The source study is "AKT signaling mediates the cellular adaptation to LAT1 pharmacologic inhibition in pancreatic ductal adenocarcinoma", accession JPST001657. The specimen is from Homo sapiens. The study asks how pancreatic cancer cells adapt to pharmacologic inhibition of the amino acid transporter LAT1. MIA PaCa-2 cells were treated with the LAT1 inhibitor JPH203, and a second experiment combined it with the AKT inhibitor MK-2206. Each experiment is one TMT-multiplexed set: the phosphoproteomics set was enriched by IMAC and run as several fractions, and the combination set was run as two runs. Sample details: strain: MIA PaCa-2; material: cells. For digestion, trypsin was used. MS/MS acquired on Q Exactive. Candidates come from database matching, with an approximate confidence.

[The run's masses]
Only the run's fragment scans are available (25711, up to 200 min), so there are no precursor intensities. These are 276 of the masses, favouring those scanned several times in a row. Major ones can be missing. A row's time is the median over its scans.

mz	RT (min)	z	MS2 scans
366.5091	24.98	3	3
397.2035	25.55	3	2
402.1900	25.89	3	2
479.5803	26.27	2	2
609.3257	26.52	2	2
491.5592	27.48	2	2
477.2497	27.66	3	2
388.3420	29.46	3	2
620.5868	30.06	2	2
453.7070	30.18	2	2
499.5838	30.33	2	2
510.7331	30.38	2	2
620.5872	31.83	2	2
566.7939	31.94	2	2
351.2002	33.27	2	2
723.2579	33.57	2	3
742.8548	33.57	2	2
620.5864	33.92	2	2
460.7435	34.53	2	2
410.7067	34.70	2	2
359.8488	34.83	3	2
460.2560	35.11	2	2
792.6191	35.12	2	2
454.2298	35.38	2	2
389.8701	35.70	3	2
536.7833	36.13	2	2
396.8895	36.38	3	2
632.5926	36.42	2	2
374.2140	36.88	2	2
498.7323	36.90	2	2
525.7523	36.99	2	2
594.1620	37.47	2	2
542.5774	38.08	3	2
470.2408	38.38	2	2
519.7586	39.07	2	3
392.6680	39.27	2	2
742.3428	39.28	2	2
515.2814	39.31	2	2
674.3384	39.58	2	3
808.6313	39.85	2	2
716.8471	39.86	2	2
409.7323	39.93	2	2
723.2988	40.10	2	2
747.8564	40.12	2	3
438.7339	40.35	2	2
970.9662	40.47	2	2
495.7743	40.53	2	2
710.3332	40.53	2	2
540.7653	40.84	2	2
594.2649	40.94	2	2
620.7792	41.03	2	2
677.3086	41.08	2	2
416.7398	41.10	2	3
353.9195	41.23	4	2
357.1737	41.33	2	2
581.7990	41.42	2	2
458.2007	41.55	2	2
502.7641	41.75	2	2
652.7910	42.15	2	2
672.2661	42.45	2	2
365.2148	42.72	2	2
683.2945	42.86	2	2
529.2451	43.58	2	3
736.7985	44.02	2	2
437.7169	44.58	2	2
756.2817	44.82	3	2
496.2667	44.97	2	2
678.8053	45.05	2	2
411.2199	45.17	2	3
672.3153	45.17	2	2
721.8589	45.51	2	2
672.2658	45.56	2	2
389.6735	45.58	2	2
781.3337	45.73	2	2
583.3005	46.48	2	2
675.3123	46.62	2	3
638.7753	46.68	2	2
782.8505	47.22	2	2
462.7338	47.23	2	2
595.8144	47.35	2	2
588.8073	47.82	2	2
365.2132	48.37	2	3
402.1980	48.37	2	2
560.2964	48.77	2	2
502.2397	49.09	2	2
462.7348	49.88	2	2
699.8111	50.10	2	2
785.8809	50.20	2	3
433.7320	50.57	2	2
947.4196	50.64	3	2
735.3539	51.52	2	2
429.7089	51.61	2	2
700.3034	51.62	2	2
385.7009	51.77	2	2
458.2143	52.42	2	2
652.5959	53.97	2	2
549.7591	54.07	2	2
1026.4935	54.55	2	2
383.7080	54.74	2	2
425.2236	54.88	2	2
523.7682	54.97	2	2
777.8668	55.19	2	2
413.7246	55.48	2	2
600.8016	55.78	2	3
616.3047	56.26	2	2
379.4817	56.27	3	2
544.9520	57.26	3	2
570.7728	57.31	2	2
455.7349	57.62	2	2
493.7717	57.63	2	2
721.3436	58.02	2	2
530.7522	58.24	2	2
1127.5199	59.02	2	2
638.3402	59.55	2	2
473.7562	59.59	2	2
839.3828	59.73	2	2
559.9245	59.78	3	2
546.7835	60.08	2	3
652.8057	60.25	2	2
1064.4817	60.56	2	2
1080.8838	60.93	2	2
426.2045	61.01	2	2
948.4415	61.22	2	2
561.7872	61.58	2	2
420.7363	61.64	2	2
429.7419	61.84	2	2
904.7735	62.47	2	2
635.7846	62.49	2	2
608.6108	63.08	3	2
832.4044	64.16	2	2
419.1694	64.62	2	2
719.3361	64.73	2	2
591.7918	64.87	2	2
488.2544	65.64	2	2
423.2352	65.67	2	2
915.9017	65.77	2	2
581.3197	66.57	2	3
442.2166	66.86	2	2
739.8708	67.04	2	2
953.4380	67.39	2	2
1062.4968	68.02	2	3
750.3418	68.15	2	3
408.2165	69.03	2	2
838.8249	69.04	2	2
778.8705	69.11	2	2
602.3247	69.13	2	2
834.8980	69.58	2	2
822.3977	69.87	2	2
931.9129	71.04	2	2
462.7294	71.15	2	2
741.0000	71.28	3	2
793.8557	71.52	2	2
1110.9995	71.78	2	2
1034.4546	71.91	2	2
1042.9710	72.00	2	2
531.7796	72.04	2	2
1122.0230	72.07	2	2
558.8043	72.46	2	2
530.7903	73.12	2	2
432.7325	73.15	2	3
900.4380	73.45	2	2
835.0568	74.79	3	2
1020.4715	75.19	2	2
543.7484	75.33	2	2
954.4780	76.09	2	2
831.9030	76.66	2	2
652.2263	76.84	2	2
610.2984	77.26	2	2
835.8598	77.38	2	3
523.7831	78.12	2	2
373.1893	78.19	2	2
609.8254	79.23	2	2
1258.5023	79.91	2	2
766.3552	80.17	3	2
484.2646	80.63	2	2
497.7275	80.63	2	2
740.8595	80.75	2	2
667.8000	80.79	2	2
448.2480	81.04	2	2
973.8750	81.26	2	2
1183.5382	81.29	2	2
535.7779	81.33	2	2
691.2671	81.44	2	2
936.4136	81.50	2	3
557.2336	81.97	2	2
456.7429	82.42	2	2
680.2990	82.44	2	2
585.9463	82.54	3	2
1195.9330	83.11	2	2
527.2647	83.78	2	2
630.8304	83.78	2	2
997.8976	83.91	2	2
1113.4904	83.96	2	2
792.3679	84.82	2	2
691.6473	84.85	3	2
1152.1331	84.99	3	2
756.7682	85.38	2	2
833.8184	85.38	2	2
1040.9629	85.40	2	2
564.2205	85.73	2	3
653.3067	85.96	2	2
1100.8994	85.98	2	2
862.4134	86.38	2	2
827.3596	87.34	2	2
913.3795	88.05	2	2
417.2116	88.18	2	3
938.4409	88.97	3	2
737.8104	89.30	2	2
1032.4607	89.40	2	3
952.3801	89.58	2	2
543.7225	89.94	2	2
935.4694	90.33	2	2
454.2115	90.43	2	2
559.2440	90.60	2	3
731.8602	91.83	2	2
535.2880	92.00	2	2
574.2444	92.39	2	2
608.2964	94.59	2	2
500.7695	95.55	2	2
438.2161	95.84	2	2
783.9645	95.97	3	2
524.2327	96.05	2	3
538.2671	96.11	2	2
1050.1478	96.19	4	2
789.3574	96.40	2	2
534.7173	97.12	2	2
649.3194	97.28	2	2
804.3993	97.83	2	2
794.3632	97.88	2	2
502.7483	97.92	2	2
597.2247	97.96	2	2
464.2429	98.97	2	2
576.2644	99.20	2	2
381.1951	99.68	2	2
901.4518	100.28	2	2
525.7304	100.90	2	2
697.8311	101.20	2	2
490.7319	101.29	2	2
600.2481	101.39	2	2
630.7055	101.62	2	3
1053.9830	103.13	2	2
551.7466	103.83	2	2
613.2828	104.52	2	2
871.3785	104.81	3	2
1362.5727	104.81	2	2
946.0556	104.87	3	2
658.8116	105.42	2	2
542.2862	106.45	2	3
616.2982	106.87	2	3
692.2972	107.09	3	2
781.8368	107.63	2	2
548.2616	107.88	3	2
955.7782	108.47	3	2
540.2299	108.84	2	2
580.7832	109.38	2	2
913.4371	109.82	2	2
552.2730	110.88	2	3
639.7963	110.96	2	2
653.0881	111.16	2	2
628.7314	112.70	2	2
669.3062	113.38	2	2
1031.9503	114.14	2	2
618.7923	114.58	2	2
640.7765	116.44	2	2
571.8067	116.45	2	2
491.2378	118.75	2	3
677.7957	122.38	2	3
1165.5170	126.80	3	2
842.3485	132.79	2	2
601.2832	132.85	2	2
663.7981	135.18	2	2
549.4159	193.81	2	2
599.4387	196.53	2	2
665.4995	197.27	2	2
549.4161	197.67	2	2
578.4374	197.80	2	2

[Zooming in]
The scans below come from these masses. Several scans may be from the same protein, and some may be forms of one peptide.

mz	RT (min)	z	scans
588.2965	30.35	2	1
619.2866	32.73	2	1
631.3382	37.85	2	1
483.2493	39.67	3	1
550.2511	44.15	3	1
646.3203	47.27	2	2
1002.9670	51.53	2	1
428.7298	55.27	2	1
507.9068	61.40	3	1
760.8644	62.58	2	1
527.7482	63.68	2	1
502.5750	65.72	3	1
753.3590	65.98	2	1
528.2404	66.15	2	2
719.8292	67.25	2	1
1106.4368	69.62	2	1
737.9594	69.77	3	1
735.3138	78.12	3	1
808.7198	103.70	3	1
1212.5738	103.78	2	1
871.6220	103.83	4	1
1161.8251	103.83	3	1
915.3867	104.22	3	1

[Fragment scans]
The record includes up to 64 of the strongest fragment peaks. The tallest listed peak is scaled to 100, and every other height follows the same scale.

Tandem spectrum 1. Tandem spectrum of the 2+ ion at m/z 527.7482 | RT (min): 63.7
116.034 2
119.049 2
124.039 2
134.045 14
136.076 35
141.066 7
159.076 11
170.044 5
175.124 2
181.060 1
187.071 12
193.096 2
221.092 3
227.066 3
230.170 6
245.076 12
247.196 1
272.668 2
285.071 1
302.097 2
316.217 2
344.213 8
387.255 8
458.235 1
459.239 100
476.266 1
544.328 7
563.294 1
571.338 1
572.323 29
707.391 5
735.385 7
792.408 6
Fragment ions:
- b2, 459.239
- imm(Y), 136.076
- b3, 572.323
- y1, 134.045
- y2-H2O, 245.076
- internal-GE, 187.071
- internal-GE-CO, 159.076
- b1, 344.213
- b4, 735.385
- a3, 544.328
- tag ion, 230.170
- b5, 792.408
- a4, 707.391
- internal-YG, 221.092
- a1, 316.217
- y1-H2O, 116.034
- y3-H2O, 302.097
- internal-YG-CO, 193.096
Top candidate: [TMT6plex]-NDIYGED (prob. 0.99)
Protein: Rab GDP dissociation inhibitor beta (GDI2, P50395)

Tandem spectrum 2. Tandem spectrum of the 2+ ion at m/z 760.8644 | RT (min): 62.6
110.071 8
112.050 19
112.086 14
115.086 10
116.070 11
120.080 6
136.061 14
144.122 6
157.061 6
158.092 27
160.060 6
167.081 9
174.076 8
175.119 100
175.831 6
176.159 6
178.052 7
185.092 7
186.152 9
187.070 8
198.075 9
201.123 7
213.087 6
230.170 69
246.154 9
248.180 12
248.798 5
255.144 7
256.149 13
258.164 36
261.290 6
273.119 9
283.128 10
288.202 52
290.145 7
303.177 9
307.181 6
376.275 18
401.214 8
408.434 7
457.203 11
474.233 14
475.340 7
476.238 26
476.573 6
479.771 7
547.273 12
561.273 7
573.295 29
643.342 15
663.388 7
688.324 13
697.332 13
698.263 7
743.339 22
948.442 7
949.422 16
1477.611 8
Fragment ions:
- y1, 175.119
- tag ion, 230.170
- y5, 573.295
- y1-NH3, 158.092
- b2, 476.238
- y4, 474.233
- imm(R-NH3), 112.086
- y6, 688.324
- b3, 547.273
- y4-NH3, 457.203
- y2-NH3, 273.119
- y2, 290.145
Top candidate: [TMT6plex]-MDATANDVPSDR (prob. 0.99)
Protein: Protein disulfide-isomerase A4 (PDIA4, P13667)

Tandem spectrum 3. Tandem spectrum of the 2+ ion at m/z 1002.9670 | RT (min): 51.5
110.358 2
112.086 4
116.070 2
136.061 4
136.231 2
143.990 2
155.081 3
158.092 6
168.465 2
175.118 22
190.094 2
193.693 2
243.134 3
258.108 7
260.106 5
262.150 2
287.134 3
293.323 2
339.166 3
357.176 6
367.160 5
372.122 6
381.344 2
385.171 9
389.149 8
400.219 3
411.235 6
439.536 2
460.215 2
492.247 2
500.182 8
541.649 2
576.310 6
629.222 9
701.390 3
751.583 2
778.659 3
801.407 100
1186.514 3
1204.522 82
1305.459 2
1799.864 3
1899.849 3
Fragment ions: -
Top candidate: unassigned

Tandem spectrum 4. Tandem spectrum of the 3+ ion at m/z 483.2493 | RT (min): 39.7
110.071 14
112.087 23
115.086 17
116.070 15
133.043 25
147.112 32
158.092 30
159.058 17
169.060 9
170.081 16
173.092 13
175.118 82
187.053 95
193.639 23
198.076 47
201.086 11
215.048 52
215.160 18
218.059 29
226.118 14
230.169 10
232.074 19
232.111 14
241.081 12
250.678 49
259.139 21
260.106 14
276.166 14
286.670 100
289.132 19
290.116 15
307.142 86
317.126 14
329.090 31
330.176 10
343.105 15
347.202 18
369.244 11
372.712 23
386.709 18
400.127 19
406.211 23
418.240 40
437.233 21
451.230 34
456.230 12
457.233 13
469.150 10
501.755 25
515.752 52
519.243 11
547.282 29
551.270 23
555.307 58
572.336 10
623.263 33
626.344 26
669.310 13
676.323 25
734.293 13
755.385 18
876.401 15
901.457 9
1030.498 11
Fragment ions:
- b3^2, 286.670
- y1, 175.118
- b3-NH3, 555.307
- b7^2, 515.752
- y4, 418.240
- b6^2, 451.230
- y1-NH3, 158.092
- y5, 547.282
- b4-NH3, 626.344
- y6, 676.323
- imm(R-NH3), 112.087
- b1^2, 193.639
- b8^2, 551.270
- y2-NH3, 259.139
- y3, 347.202
- b5-NH3, 755.385
- b5^2, 386.709
- y8, 876.401
- y2, 276.166
- internal-AT, 173.092
- internal-AE, 201.086
- b7, 1030.498
- tag ion, 230.169
- y3-NH3, 330.176
- b3, 572.336
- b6, 901.457
Top candidate: [TMT6plex]-RADAEEEAATR (prob. 0.99)
Protein: Isoform 2B of Cytoplasmic dynein 1 intermediate chain 2 (DYNC1I2, Q13409-2) (or a close relative)

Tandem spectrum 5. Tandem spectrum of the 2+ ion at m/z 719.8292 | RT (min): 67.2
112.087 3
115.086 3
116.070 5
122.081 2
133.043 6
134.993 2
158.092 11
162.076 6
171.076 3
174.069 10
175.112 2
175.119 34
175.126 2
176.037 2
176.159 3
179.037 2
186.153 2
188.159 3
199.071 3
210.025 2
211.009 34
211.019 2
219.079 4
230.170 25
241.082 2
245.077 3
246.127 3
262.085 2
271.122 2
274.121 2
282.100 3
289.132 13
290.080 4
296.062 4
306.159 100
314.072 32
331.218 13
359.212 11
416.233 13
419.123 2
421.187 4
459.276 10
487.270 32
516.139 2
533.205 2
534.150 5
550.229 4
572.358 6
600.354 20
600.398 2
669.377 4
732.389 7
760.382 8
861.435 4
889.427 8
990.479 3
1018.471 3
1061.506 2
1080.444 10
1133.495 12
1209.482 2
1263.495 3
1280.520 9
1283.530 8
Fragment ions:
- y2, 306.159
- y1, 175.119
- tag ion, 230.170
- y2-NH3, 289.132
- b7, 1133.495
- y1-NH3, 158.092
- b4, 760.382
- b5, 889.427
- a4, 732.389
- imm(C(cam)), 133.043
- y3, 421.187
- a5, 861.435
- y4, 550.229
- b6, 1018.471
- imm(R-NH3), 112.087
- a6, 990.479
- y4-NH3, 533.205
Top candidate: [TMT6plex]-C[Carbamidomethyl]IQEEEDMR (prob. 0.99)
Protein: Protein SLFN14 (SLFN14, P0C7P3)

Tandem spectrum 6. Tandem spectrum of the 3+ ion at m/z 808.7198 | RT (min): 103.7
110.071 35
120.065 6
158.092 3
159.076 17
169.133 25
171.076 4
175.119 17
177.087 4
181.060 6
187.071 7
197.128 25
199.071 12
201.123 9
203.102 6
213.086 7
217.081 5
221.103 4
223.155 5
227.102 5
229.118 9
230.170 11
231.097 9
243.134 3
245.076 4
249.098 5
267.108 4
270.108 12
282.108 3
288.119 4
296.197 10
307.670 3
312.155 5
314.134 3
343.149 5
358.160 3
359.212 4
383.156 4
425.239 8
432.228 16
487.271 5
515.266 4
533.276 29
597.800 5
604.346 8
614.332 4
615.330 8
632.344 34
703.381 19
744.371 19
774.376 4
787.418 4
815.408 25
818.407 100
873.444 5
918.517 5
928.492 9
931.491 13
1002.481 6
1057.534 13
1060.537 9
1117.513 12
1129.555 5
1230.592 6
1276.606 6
Fragment ions:
- b6, 818.407
- b4, 632.344
- b3, 533.276
- b5, 703.381
- y2-H2O, 159.076
- b2, 432.228
- b7, 931.491
- tag ion, 230.170
- internal-PVV, 296.197
- b8, 1060.537
- a4, 604.346
- internal-EPVV, 425.239
- y1, 120.065
- b10, 1276.606
- b9-H2O, 1129.555
- b4-H2O, 614.332
- y3-H2O, 288.119
- b3-H2O, 515.266
- y2, 177.087
- internal-SEP, 314.134
- internal-DIE, 358.160
Top candidate: [TMT6plex]-SDTVADIESEPVVESTETEGT (prob. 0.99)
Protein: SR-related and CTD-associated factor 8 (SCAF8, Q9UPN6)
Further peaks fit a co-eluting peptide: [TMT6plex]-EQQEAIEHIDEVQNEIDR/3 at m/z 808.73, with y1 175.119, b2 487.271, b3 615.330, b4 744.371, y6 774.376, b5 815.408, y7 873.444, b6 928.492, y8 1002.481, b7 1057.534, y9 1117.513, y10 1230.592

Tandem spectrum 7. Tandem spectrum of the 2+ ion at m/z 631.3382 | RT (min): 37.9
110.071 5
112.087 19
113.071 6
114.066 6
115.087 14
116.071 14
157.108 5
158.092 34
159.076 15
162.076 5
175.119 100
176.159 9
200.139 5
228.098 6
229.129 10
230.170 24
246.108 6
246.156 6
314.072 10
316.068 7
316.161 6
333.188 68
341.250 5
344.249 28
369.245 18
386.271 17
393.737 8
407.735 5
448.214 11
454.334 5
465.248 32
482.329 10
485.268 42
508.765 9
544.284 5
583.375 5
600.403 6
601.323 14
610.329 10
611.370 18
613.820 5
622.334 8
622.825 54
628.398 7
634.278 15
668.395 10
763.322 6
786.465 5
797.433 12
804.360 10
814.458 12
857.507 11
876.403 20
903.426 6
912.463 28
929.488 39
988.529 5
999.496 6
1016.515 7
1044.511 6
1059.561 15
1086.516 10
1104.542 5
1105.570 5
Fragment ions:
- y1, 175.119
- y3, 333.188
- precursor-NH3^2, 622.825
- b6, 929.488
- y1-NH3, 158.092
- b6^2, 465.248
- b6-NH3, 912.463
- tag ion, 230.170
- y8, 876.403
- imm(R-NH3), 112.087
- b3-NH3, 611.370
- b1, 386.271
- y6, 634.278
- internal-SA, 159.076
- b5, 814.458
- b5-NH3, 797.433
- y4, 448.214
- b2-NH3, 482.329
- y2-NH3, 229.129
- b4-NH3, 668.395
- b7^2, 508.765
- precursor-H2O^2, 622.334
- b3, 628.398
- b7, 1016.515
- y2, 246.156
- y7, 763.322
- a3, 600.403
- b7-NH3, 999.496
- y3-NH3, 316.161
- a7, 988.529
- y1-H2O, 157.108
- b8^2, 544.284
- b5^2, 407.735
- a5, 786.465
Top candidate: [TMT6plex]-RLEGEDSAR (prob. 0.99)
Protein: Phosphoenolpyruvate carboxykinase [GTP], mitochondrial (PCK2, Q16822)

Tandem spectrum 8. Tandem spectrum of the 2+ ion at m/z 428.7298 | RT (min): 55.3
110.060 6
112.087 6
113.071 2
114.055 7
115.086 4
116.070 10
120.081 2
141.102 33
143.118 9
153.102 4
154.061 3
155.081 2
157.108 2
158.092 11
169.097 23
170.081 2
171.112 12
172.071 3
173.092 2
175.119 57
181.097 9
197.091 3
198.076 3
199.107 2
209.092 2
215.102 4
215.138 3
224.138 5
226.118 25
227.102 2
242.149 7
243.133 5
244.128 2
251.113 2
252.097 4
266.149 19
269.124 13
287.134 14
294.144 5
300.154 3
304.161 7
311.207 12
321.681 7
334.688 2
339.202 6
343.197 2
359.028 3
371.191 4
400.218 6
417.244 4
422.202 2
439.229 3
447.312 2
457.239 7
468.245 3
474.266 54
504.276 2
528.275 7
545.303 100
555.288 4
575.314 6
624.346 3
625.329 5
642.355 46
Fragment ions:
- y5, 545.303
- y1, 175.119
- y4, 474.266
- y6, 642.355
- internal-PA-CO, 141.102
- internal-PAG, 226.118
- internal-PA, 169.097
- y2-NH3, 287.134
- internal-GL, 171.112
- y1-NH3, 158.092
- internal-GL-CO, 143.118
- internal-TP-H2O, 181.097
- b1, 114.055
- y5-NH3, 528.275
- y6^2, 321.681
- internal-AGL, 242.149
- y4-NH3, 457.239
- y2, 304.161
- internal-PAGL, 339.202
- imm(R-NH3), 112.087
- y3-NH3, 400.218
- b3-H2O, 294.144
- internal-LE, 243.133
- y6-NH3, 625.329
- y3, 417.244
- internal-AGLE, 371.191
- b2, 215.102
- b2-H2O, 197.091
- y6-H2O, 624.346
- internal-GLE, 300.154
- internal-PAGLE, 468.245
- internal-LE-CO, 215.138
- b5-H2O, 422.202
- internal-TP, 199.107
- y1-H2O, 157.108
Top candidate: [Acetyl]-ATPAGLER (prob. 0.99)
Protein: Pre-mRNA-splicing factor ATP-dependent RNA helicase DHX16 (DHX16, O60231)

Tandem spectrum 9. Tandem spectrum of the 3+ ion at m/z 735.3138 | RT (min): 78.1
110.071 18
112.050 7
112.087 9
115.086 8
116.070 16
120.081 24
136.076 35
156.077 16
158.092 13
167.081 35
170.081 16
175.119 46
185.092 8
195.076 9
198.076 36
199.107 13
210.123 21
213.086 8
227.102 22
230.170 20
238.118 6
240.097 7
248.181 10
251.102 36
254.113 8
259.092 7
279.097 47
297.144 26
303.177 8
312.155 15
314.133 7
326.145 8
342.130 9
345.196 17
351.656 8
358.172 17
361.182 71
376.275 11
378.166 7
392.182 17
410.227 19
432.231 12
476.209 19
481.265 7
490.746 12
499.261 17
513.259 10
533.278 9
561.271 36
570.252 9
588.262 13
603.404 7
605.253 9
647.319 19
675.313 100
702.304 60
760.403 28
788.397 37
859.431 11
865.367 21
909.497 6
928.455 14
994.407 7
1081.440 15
Fragment ions:
- b4, 675.313
- y3, 361.182
- y6, 702.304
- y1, 175.119
- b5, 788.397
- b3, 561.271
- internal-SP-H2O, 167.081
- imm(Y), 136.076
- a5, 760.403
- internal-PE, 227.102
- tag ion, 230.170
- y4, 476.209
- a4, 647.319
- b1, 345.196
- b7-H2O, 928.455
- y1-NH3, 158.092
- internal-PE-CO, 199.107
- b2, 432.231
- b6, 859.431
- imm(R-NH3), 112.087
- a3, 533.278
- y5, 605.253
- internal-PEN[Deamidated], 342.130
- internal-SP, 185.092
- y6^2, 351.656
- internal-PSE, 314.133
Top candidate: [TMT6plex]-DSENLASPSEY[Phospho]PEN[Deamidated]GER (prob. 0.75)
Protein: Nuclear pore complex protein Nup98-Nup96 (NUP98, P52948), if the peptide is right

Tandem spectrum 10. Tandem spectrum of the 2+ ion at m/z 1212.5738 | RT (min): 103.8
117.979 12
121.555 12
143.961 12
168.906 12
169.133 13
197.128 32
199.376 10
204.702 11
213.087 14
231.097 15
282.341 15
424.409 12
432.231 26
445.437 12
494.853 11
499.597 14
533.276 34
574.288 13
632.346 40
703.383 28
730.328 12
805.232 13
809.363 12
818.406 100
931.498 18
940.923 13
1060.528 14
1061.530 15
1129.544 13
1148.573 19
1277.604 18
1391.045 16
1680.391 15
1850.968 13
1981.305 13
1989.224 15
Same neutral mass as scan 6, in a different charge state and at about the same time. The peaks in common include scan 6's b2, b3, b4, b5, b6, b7 and b8.
Fragment ions:
- b6, 818.406
- b4, 632.346
- b3, 533.276
- internal-PV, 197.128
- b5, 703.383
- b2, 432.231
- b7, 931.498
- b8 iso1, 1061.530
- internal-TE, 231.097
- internal-TE-H2O, 213.087
- b8, 1060.528
- b9-H2O, 1129.544
- internal-PV-CO, 169.133
Top candidate: [TMT6plex]-SDTVADIESEPVVESTETEGT (prob. 0.90)
Protein: SR-related and CTD-associated factor 8 (SCAF8, Q9UPN6)

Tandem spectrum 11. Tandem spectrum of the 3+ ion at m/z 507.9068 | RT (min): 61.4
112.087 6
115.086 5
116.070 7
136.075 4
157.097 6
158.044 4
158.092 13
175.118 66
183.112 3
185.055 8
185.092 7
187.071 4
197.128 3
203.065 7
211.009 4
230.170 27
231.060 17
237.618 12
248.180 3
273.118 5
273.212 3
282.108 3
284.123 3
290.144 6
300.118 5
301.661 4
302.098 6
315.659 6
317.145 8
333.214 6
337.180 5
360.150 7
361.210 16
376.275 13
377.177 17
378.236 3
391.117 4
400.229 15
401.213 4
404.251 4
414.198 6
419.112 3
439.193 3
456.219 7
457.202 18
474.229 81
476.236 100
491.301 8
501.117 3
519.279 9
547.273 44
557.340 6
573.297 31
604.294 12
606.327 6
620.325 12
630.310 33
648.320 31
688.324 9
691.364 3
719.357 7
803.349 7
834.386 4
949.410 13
Against scan 2, the neutral mass is about 0.98 Da heavier. Shared peaks include that scan's b2, b3, y1, y2, y4, y5 and y6.
Fragment ions:
- b2, 476.236
- y4, 474.229
- y1, 175.118
- b3, 547.273
- b4-H2O, 630.310
- b4, 648.320
- y5, 573.297
- tag ion, 230.170
- y4-NH3, 457.202
- y3, 377.177
- internal-N[Deamidated]D, 231.060
- b1, 361.210
- y1-NH3, 158.092
- b7, 949.410
- a4, 620.325
- y4^2, 237.618
- a3, 519.279
- y6, 688.324
- internal-SD-H2O, 185.055
- y7, 803.349
- y3-NH3, 360.150
- b5, 719.357
- internal-PS, 185.092
- internal-SD, 203.065
- y4-H2O, 456.219
- internal-PS-CO, 157.097
- y2, 290.144
- internal-AN[Deamidated]D, 302.098
- imm(R-NH3), 112.087
- a1, 333.214
- y2-NH3, 273.118
- internal-PSD, 300.118
- b6, 834.386
- internal-DA, 187.071
- a5, 691.364
- internal-VP, 197.128
- internal-PSD-H2O, 282.108
Top candidate: [TMT6plex]-MDATAN[Deamidated]DVPSDR (prob. 0.99)
Protein: Protein disulfide-isomerase A4 (PDIA4, P13667)

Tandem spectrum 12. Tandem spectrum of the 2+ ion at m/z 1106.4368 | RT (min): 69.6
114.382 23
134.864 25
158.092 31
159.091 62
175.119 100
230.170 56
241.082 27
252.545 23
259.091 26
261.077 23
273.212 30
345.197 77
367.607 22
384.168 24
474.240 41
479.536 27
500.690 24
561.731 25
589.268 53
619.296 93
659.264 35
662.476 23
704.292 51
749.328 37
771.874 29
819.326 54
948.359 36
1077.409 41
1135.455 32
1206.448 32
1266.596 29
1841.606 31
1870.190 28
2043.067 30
Fragment ions:
- y1, 175.119
- y6, 619.296
- b1, 345.197
- imm(W), 159.091
- tag ion, 230.170
- b5, 819.326
- b3, 589.268
- b4, 704.292
- b7, 1077.409
- b2, 474.240
- b6, 948.359
- y10, 1135.455
- b8, 1206.448
- y1-NH3, 158.092
- internal-EE-H2O, 241.082
- internal-EE, 259.091
Top candidate: [TMT6plex]-DEDDDEEEEEEGGSWGR (prob. 0.99)
Protein: HCLS1-associated protein X-1 (HAX1, O00165)

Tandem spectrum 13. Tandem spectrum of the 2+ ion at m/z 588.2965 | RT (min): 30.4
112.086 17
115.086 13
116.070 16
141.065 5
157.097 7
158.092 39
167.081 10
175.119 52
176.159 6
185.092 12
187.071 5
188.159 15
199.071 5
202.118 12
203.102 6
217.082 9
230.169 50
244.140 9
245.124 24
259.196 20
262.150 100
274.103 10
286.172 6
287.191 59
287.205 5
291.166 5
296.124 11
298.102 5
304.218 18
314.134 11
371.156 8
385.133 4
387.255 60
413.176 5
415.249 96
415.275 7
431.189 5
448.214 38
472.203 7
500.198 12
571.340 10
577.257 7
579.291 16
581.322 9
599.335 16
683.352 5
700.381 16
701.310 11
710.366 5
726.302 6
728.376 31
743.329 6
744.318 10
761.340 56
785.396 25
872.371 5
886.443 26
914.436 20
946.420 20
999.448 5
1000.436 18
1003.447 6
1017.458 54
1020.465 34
Fragment ions:
- y2, 262.150
- b2, 415.249
- a2, 387.255
- b1, 287.191
- y7, 761.340
- y1, 175.119
- tag ion, 230.169
- y1-NH3, 158.092
- y4, 448.214
- b5, 728.376
- a7, 886.443
- b6, 785.396
- y2-NH3, 245.124
- b7, 914.436
- a1, 259.196
- imm(R-NH3), 112.086
- b4, 599.335
- precursor-H2O^2, 579.291
- a5, 700.381
- internal-PS, 185.092
- internal-PSEGE, 500.198
- internal-PSE-H2O, 296.124
- internal-PSE, 314.134
- y7-NH3, 744.318
- a4, 571.340
- internal-SEG, 274.103
- internal-PS-H2O, 167.081
- y2-H2O, 244.140
- internal-SE, 217.082
- b4-H2O, 581.322
- internal-PSEG, 371.156
- internal-PS-CO, 157.097
- y5, 577.257
- y7-H2O, 743.329
- y4-NH3, 431.189
- internal-SE-H2O, 199.071
- y8-NH3, 872.371
- internal-EG, 187.071
- b5-H2O, 710.366
Top candidate: [TMT6plex]-GQPSEGESR (prob. 0.99)
Protein: Glutamine amidotransferase-like class 1 domain-containing protein 3, mitochondrial (GATD3, P0DPI2)

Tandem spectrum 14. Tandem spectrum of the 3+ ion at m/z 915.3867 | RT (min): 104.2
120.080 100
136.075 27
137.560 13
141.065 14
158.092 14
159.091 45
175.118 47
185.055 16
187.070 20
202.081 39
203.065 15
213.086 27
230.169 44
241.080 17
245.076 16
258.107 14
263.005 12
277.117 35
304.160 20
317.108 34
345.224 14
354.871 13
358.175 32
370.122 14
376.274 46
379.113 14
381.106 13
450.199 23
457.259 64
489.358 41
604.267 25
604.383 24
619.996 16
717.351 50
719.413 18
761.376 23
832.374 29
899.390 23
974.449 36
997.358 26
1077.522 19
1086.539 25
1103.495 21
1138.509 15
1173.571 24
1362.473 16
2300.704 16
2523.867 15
Fragment ions:
- b3-H3PO4, 457.259
- y6, 717.351
- y1, 175.118
- imm(W), 159.091
- tag ion, 230.169
- y9, 974.449
- y7, 832.374
- b7, 997.358
- y5, 604.267
- b7-H3PO4, 899.390
- y10, 1103.495
- y2, 304.160
- y1-NH3, 158.092
- internal-AAD, 258.107
Top candidate: [TMT6plex]-SAS[Phospho]PDDDLGSSNWEAADLGNEER (prob. 0.80); or [TMT6plex]-S[Phospho]ASPDDDLGSSNWEAADLGNEER (prob. 0.05)
The fragments leave the site open.
Protein: Small acidic protein (SMAP, O00193)

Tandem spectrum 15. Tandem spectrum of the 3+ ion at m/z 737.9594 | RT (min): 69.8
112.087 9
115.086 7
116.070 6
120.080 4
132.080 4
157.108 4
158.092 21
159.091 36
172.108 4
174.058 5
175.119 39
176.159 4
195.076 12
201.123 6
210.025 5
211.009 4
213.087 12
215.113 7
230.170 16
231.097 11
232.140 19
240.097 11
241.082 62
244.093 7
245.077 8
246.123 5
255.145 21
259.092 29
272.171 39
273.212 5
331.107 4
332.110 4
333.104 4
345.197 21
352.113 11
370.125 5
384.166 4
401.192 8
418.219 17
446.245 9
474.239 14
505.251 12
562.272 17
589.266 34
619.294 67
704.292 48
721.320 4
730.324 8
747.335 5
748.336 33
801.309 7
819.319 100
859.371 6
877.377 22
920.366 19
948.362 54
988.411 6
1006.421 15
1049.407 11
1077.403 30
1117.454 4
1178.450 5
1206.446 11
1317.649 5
Same neutral mass as scan 12, at another charge and at about the same time. Shared peaks include that scan's b3, b4, b5, b6, b7, b8, y1 and y6.
Fragment ions:
- b5, 819.319
- y6, 619.294
- internal-EE-H2O, 241.082
- b6, 948.362
- b4, 704.292
- y1, 175.119
- imm(W), 159.091
- b3, 589.266
- y7, 748.336
- b7, 1077.403
- internal-EE, 259.092
- y8, 877.377
- b1, 345.197
- y1-NH3, 158.092
- a6, 920.366
- y2, 232.140
- y3, 418.219
- y5, 562.272
- tag ion, 230.170
- y9, 1006.421
- b2, 474.239
- y4, 505.251
- a7, 1049.407
- internal-EE-CO, 231.097
- b8, 1206.446
- a2, 446.245
- imm(R-NH3), 112.087
- y7-H2O, 730.324
- internal-ED, 245.077
- y3-NH3, 401.192
- internal-EGG, 244.093
- y2-NH3, 215.113
- b5-H2O, 801.309
- y9-H2O, 988.411
- y8-H2O, 859.371
- a8, 1178.450
- y1-H2O, 157.108
- y10-H2O, 1117.454
Top candidate: [TMT6plex]-DEDDDEEEEEEGGSWGR (prob. 0.99)
Protein: HCLS1-associated protein X-1 (HAX1, O00165)

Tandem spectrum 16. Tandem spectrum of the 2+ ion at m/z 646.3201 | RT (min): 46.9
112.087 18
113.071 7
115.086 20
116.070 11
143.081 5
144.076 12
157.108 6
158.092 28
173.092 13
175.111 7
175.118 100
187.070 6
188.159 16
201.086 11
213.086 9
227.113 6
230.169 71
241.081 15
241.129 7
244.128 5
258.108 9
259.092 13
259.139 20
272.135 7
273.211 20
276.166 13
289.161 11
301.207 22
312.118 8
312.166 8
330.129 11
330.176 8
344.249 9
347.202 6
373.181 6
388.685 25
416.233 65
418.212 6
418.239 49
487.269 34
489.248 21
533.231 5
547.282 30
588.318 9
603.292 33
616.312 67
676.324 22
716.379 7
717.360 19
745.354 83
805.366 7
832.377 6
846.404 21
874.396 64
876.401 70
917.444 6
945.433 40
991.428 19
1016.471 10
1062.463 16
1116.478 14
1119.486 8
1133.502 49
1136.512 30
Compared with scan 4, the neutral mass is about 156.10 Da lighter. Recurring here: that scan's y1, y2, y3, y4, y5, y6 and y8. Shifted by that mass: that scan's b3 to 416.233 (b2 here), b6 to 745.354 (b5 here), b7 to 874.396 (b6 here).
Fragment ions:
- y1, 175.118
- b5, 745.354
- tag ion, 230.169
- y8, 876.401
- b4, 616.312
- b2, 416.233
- b6, 874.396
- y4, 418.239
- b7, 945.433
- b3, 487.269
- y5, 547.282
- y1-NH3, 158.092
- y6, 676.324
- b1, 301.207
- a6, 846.404
- y2-NH3, 259.139
- internal-AA-CO, 115.086
- a1, 273.211
- a5, 717.360
- y9, 991.428
- imm(R-NH3), 112.087
- internal-EE-H2O, 241.081
- internal-EE, 259.092
- internal-AT, 173.092
- y2, 276.166
- internal-AE, 201.086
- internal-AEE, 330.129
- b8, 1016.471
- a4, 588.318
- y3-NH3, 330.176
- internal-AEE-H2O, 312.118
- y7, 805.366
- y3, 347.202
- internal-DA, 187.070
- a7, 917.444
- y1-H2O, 157.108
- internal-AAT, 244.128
- internal-AA, 143.081
Top candidate: [TMT6plex]-ADAEEEAATR (prob. 0.99)
Protein: Isoform 2B of Cytoplasmic dynein 1 intermediate chain 2 (DYNC1I2, Q13409-2) (or a close relative)

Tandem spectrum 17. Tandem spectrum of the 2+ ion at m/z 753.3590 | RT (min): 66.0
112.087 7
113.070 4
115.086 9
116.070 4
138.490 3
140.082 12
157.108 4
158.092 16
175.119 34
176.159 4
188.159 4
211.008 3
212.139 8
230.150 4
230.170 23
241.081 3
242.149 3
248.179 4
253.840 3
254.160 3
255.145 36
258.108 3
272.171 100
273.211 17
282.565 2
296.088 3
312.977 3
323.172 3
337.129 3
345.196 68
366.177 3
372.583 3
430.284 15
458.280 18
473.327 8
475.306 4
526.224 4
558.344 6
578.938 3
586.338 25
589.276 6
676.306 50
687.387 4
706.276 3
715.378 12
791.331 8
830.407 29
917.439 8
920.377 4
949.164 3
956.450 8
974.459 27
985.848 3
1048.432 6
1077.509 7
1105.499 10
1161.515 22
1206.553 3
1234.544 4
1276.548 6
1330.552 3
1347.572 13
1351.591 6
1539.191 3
Fragment ions:
- y2, 272.171
- b1, 345.196
- y6, 676.306
- y2-NH3, 255.145
- y1, 175.119
- b5, 830.407
- b7, 974.459
- b3, 586.338
- tag ion, 230.170
- y10, 1161.515
- b2, 458.280
- y1-NH3, 158.092
- a2, 430.284
- b4, 715.378
- b8, 1105.499
- y7, 791.331
- b7-H2O, 956.450
- b6, 917.439
- a8, 1077.509
- imm(R-NH3), 112.087
- a3, 558.344
- y9, 1048.432
- y5, 589.276
- b9, 1234.544
- y8, 920.377
- y1-H2O, 157.108
- a4, 687.387
- y2-H2O, 254.160
- internal-IQ, 242.149
- a9, 1206.553
- internal-QE, 258.108
Top candidate: [TMT6plex]-DIQEDSGMEPR (prob. 0.99)
Protein: CAAX prenyl protease 1 homolog (ZMPSTE24, O75844)

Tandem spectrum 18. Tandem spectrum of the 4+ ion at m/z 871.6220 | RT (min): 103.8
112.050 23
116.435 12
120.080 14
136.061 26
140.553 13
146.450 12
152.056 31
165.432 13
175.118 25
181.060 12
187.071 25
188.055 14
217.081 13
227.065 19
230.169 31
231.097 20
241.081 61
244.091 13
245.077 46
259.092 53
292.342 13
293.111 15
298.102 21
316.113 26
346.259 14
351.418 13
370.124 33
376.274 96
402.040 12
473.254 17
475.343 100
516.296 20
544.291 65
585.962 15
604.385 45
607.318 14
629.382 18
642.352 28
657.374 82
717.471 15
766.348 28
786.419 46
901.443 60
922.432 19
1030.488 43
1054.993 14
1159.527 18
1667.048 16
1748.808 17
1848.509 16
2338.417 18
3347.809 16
Fragment ions:
- y2, 475.343
- y1, 376.274
- b4, 657.374
- b3, 544.291
- internal-EE-H2O, 241.081
- b6, 901.443
- internal-EE, 259.092
- b5, 786.419
- internal-ED, 245.077
- y3, 604.385
- b7, 1030.488
- tag ion, 230.169
- a3, 516.296
- internal-EE-CO, 231.097
- internal-ED-H2O, 227.065
- b8, 1159.527
- a4, 629.382
- b2, 473.254
- y4, 717.471
- internal-ED-CO, 217.081
Top candidate: [TMT6plex]-ENAIEDEEEEEEEDDDEEEDDLEVK[TMT6plex] (prob. 0.90)
Protein: Protein disulfide-isomerase A4 (PDIA4, P13667)

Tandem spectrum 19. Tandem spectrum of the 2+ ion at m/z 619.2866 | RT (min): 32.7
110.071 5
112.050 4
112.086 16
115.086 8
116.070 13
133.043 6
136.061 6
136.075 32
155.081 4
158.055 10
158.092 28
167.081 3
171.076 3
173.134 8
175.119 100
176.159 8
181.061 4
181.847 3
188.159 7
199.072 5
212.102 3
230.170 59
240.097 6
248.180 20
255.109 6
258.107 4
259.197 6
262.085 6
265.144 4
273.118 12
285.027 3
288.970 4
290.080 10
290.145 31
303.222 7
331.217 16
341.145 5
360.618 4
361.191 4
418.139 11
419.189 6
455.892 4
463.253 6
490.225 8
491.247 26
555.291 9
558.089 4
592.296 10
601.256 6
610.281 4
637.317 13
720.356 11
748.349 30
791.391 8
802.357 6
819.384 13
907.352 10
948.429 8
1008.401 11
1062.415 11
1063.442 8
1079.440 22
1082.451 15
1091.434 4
Fragment ions:
- y1, 175.119
- tag ion, 230.170
- y2, 290.145
- b4, 748.349
- y1-NH3, 158.092
- b2, 491.247
- imm(R-NH3), 112.086
- b1, 331.217
- b5, 819.384
- y2-NH3, 273.118
- internal-C[Carbamidomethyl]EQ, 418.139
- a4, 720.356
- internal-C[Carbamidomethyl]E, 290.080
- a3, 592.296
- y7, 907.352
- b6, 948.429
- a5, 791.391
- y4, 490.225
- a1, 303.222
- b5-NH3, 802.357
- y3, 419.189
- internal-C[Carbamidomethyl]E-CO, 262.085
- imm(C(cam)), 133.043
- a2, 463.253
- internal-EQ-H2O, 240.097
- y5-NH3, 601.256
- internal-EQ, 258.107
- precursor-H2O^2, 610.281
Top candidate: [TMT6plex]-TC[Carbamidomethyl]EQAEDR (prob. 0.99)
Protein: Thrombospondin type-1 domain-containing protein 1 (THSD1, Q9NS62)

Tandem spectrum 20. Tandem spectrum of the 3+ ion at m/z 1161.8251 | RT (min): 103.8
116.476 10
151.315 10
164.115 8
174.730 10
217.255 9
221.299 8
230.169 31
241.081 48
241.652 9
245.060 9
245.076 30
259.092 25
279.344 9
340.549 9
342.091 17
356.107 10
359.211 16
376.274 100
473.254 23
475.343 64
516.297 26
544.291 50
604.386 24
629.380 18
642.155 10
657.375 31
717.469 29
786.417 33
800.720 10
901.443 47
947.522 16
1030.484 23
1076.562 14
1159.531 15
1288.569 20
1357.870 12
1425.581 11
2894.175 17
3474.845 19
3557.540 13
Same neutral mass as scan 18, at another charge and at about the same time. The peaks in common include that scan's b5, b6, b7, b8, y1, y2, y3 and y4.
Fragment ions:
- y1, 376.274
- y2, 475.343
- b3, 544.291
- internal-EE-H2O, 241.081
- b6, 901.443
- b5, 786.417
- b4, 657.375
- tag ion, 230.169
- internal-ED, 245.076
- y4, 717.469
- a3, 516.297
- internal-EE, 259.092
- y3, 604.386
- b2, 473.254
- b7, 1030.484
- b9, 1288.569
- a4, 629.380
- b1, 359.211
- y6, 947.522
- b8, 1159.531
- y7, 1076.562
Top candidate: [TMT6plex]-ENAIEDEEEEEEEDDDEEEDDLEVK[TMT6plex] (prob. 0.99)
Protein: Protein disulfide-isomerase A4 (PDIA4, P13667)

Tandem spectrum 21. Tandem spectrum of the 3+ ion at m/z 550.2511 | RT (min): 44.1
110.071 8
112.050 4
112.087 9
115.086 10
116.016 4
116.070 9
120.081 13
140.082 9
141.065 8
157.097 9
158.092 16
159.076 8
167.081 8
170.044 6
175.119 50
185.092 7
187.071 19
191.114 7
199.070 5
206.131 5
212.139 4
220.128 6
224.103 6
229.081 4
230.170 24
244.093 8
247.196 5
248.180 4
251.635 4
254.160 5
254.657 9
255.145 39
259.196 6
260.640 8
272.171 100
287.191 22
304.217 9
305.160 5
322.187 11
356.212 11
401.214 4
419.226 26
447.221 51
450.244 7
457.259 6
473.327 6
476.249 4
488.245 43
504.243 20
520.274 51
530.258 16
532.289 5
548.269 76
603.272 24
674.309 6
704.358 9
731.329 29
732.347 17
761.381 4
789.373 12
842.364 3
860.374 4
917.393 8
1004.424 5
Fragment ions:
- y2, 272.171
- b3, 548.269
- b2, 447.221
- a3, 520.274
- y1, 175.119
- y4, 488.245
- y2-NH3, 255.145
- y7, 731.329
- a2, 419.226
- y5, 603.272
- tag ion, 230.170
- b1, 287.191
- internal-GE, 187.071
- b5, 732.347
- y1-NH3, 158.092
- b3-H2O, 530.258
- b6, 789.373
- a5, 704.358
- internal-PS-CO, 157.097
- imm(R-NH3), 112.087
- internal-PS-H2O, 167.081
- internal-GE-CO, 159.076
- y9, 917.393
- internal-GEG, 244.093
- internal-PS, 185.092
- y6, 674.309
- a1, 259.196
- y2-H2O, 254.160
- y10, 1004.424
- y8, 860.374
- y3, 401.214
- a6, 761.381
- y8-H2O, 842.364
Top candidate: [TMT6plex]-GC[Carbamidomethyl]TPSGEGADSEPR (prob. 0.99)
Protein: G-patch domain and KOW motifs-containing protein (GPKOW, Q92917)

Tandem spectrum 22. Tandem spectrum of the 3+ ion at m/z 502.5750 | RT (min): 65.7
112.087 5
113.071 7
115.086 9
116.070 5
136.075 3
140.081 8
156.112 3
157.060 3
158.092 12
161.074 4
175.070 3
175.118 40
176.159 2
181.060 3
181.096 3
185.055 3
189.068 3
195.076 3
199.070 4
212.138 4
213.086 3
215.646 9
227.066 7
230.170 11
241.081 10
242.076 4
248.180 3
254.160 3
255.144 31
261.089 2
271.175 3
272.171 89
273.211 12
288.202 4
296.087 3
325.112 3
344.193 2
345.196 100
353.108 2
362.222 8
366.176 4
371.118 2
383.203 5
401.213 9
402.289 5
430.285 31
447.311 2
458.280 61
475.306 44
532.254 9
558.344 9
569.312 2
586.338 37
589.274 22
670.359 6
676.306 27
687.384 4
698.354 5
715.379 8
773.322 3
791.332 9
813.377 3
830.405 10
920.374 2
Same neutral mass as scan 17, at another charge and at about the same time. Shared peaks include scan 17's b4, b5, y1, y2, y5, y6, y7 and y8.
Fragment ions:
- b1, 345.196
- y2, 272.171
- b2, 458.280
- y1, 175.118
- b3, 586.338
- a2, 430.285
- y2-NH3, 255.144
- y6, 676.306
- y5, 589.274
- y1-NH3, 158.092
- tag ion, 230.170
- b5, 830.405
- a3, 558.344
- y4, 532.254
- y7, 791.332
- y3, 401.213
- b4, 715.379
- imm(R-NH3), 112.087
- y3-H2O, 383.203
- b4-NH3, 698.354
- a4, 687.384
- internal-GM-CO, 161.074
- internal-GM, 189.068
- y2-H2O, 254.160
- b5-NH3, 813.377
- y7-H2O, 773.322
- internal-ME, 261.089
- y8, 920.374
- b3-NH3, 569.312
Top candidate: [TMT6plex]-DIQEDSGMEPR (prob. 0.99)
Protein: CAAX prenyl protease 1 homolog (ZMPSTE24, O75844)

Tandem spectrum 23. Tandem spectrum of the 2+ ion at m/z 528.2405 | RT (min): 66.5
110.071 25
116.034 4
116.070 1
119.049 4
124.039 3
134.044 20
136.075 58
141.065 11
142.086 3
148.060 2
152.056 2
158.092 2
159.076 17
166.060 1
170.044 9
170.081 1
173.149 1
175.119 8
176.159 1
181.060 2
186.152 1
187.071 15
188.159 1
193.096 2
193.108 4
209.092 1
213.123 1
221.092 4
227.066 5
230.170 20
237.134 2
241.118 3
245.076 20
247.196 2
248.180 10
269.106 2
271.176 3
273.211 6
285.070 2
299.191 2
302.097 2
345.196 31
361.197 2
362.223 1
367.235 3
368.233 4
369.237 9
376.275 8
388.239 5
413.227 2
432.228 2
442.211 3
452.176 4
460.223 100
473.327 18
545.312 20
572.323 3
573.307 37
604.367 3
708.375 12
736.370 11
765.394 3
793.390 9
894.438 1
Relative to scan 1, the neutral mass is about 0.98 Da heavier. Recurring here: scan 1's y1. Moved by the same mass: scan 1's b1 to 345.196, b2 to 460.223, b3 to 573.307, b4 to 736.370, b5 to 793.390.
Fragment ions:
- b2, 460.223
- imm(Y), 136.075
- b3, 573.307
- b1, 345.196
- y1, 134.044
- a3, 545.312
- tag ion, 230.170
- y2-H2O, 245.076
- internal-GE-CO, 159.076
- internal-GE, 187.071
- a4, 708.375
- b4, 736.370
- b5, 793.390
- internal-YG, 221.092
- y1-H2O, 116.034
- b2-H2O, 442.211
- a5, 765.394
- y3-H2O, 302.097
- internal-YG-CO, 193.096
- a2, 432.228
Top candidate: [TMT6plex]-N[Deamidated]DIYGED (prob. 0.99)
Protein: Rab GDP dissociation inhibitor beta (GDI2, P50395)

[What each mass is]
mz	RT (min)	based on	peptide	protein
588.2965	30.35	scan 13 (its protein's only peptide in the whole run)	[TMT6plex]-GQPSEGESR	GATD3 (rests on one peptide)
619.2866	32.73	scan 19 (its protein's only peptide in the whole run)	[TMT6plex]-TC[Carbamidomethyl]EQAEDR	THSD1 (rests on one peptide)
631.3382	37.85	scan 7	[TMT6plex]-RLEGEDSAR	PCK2
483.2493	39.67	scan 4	[TMT6plex]-RADAEEEAATR	DYNC1I2 (or a close relative)
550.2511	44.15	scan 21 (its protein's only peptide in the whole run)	[TMT6plex]-GC[Carbamidomethyl]TPSGEGADSEPR	GPKOW (rests on one peptide)
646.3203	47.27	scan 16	[TMT6plex]-ADAEEEAATR	DYNC1I2 (or a close relative)
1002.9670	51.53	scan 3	unlabelled	-
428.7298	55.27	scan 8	[Acetyl]-ATPAGLER	DHX16
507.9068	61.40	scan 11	[TMT6plex]-MDATAN[Deamidated]DVPSDR	PDIA4
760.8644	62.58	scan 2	[TMT6plex]-MDATANDVPSDR	PDIA4
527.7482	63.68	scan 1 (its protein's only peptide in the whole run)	[TMT6plex]-NDIYGED	GDI2 (rests on one peptide)
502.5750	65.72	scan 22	[TMT6plex]-DIQEDSGMEPR	ZMPSTE24
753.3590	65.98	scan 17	[TMT6plex]-DIQEDSGMEPR	ZMPSTE24
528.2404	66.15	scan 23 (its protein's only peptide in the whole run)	[TMT6plex]-N[Deamidated]DIYGED	GDI2 (rests on one peptide)
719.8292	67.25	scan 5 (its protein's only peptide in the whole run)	[TMT6plex]-C[Carbamidomethyl]IQEEEDMR	SLFN14 (rests on one peptide)
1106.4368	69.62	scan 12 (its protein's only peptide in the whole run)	[TMT6plex]-DEDDDEEEEEEGGSWGR	HAX1 (rests on one peptide)
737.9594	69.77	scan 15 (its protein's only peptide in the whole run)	[TMT6plex]-DEDDDEEEEEEGGSWGR	HAX1 (rests on one peptide)
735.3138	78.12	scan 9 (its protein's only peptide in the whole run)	[TMT6plex]-DSENLASPSEY[Phospho]PEN[Deamidated]GER (uncertain)	NUP98, if the peptide is right (rests on one peptide)
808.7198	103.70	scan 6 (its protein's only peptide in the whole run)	[TMT6plex]-SDTVADIESEPVVESTETEGT	SCAF8 (rests on one peptide)
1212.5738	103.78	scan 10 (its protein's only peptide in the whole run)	[TMT6plex]-SDTVADIESEPVVESTETEGT	SCAF8 (rests on one peptide)
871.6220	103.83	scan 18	[TMT6plex]-ENAIEDEEEEEEEDDDEEEDDLEVK[TMT6plex]	PDIA4
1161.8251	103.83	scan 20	[TMT6plex]-ENAIEDEEEEEEEDDDEEEDDLEVK[TMT6plex]	PDIA4
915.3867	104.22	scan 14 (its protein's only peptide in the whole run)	[TMT6plex]-SAS[Phospho]PDDDLGSSNWEAADLGNEER (site uncertain)	SMAP (rests on one peptide)

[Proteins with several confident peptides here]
- Scans 2, 11, 18 and 20: 2 peptides of Protein disulfide-isomerase A4 (PDIA4, P13667). These scans cover residues 35-59 and 583-594 of its 645 residues.
- Scans 4 and 16: 2 peptides of Isoform 2B of Cytoplasmic dynein 1 intermediate chain 2 (DYNC1I2, Q13409-2). These scans cover residues 619-629 of its 632 residues. Each could also come from a close relative.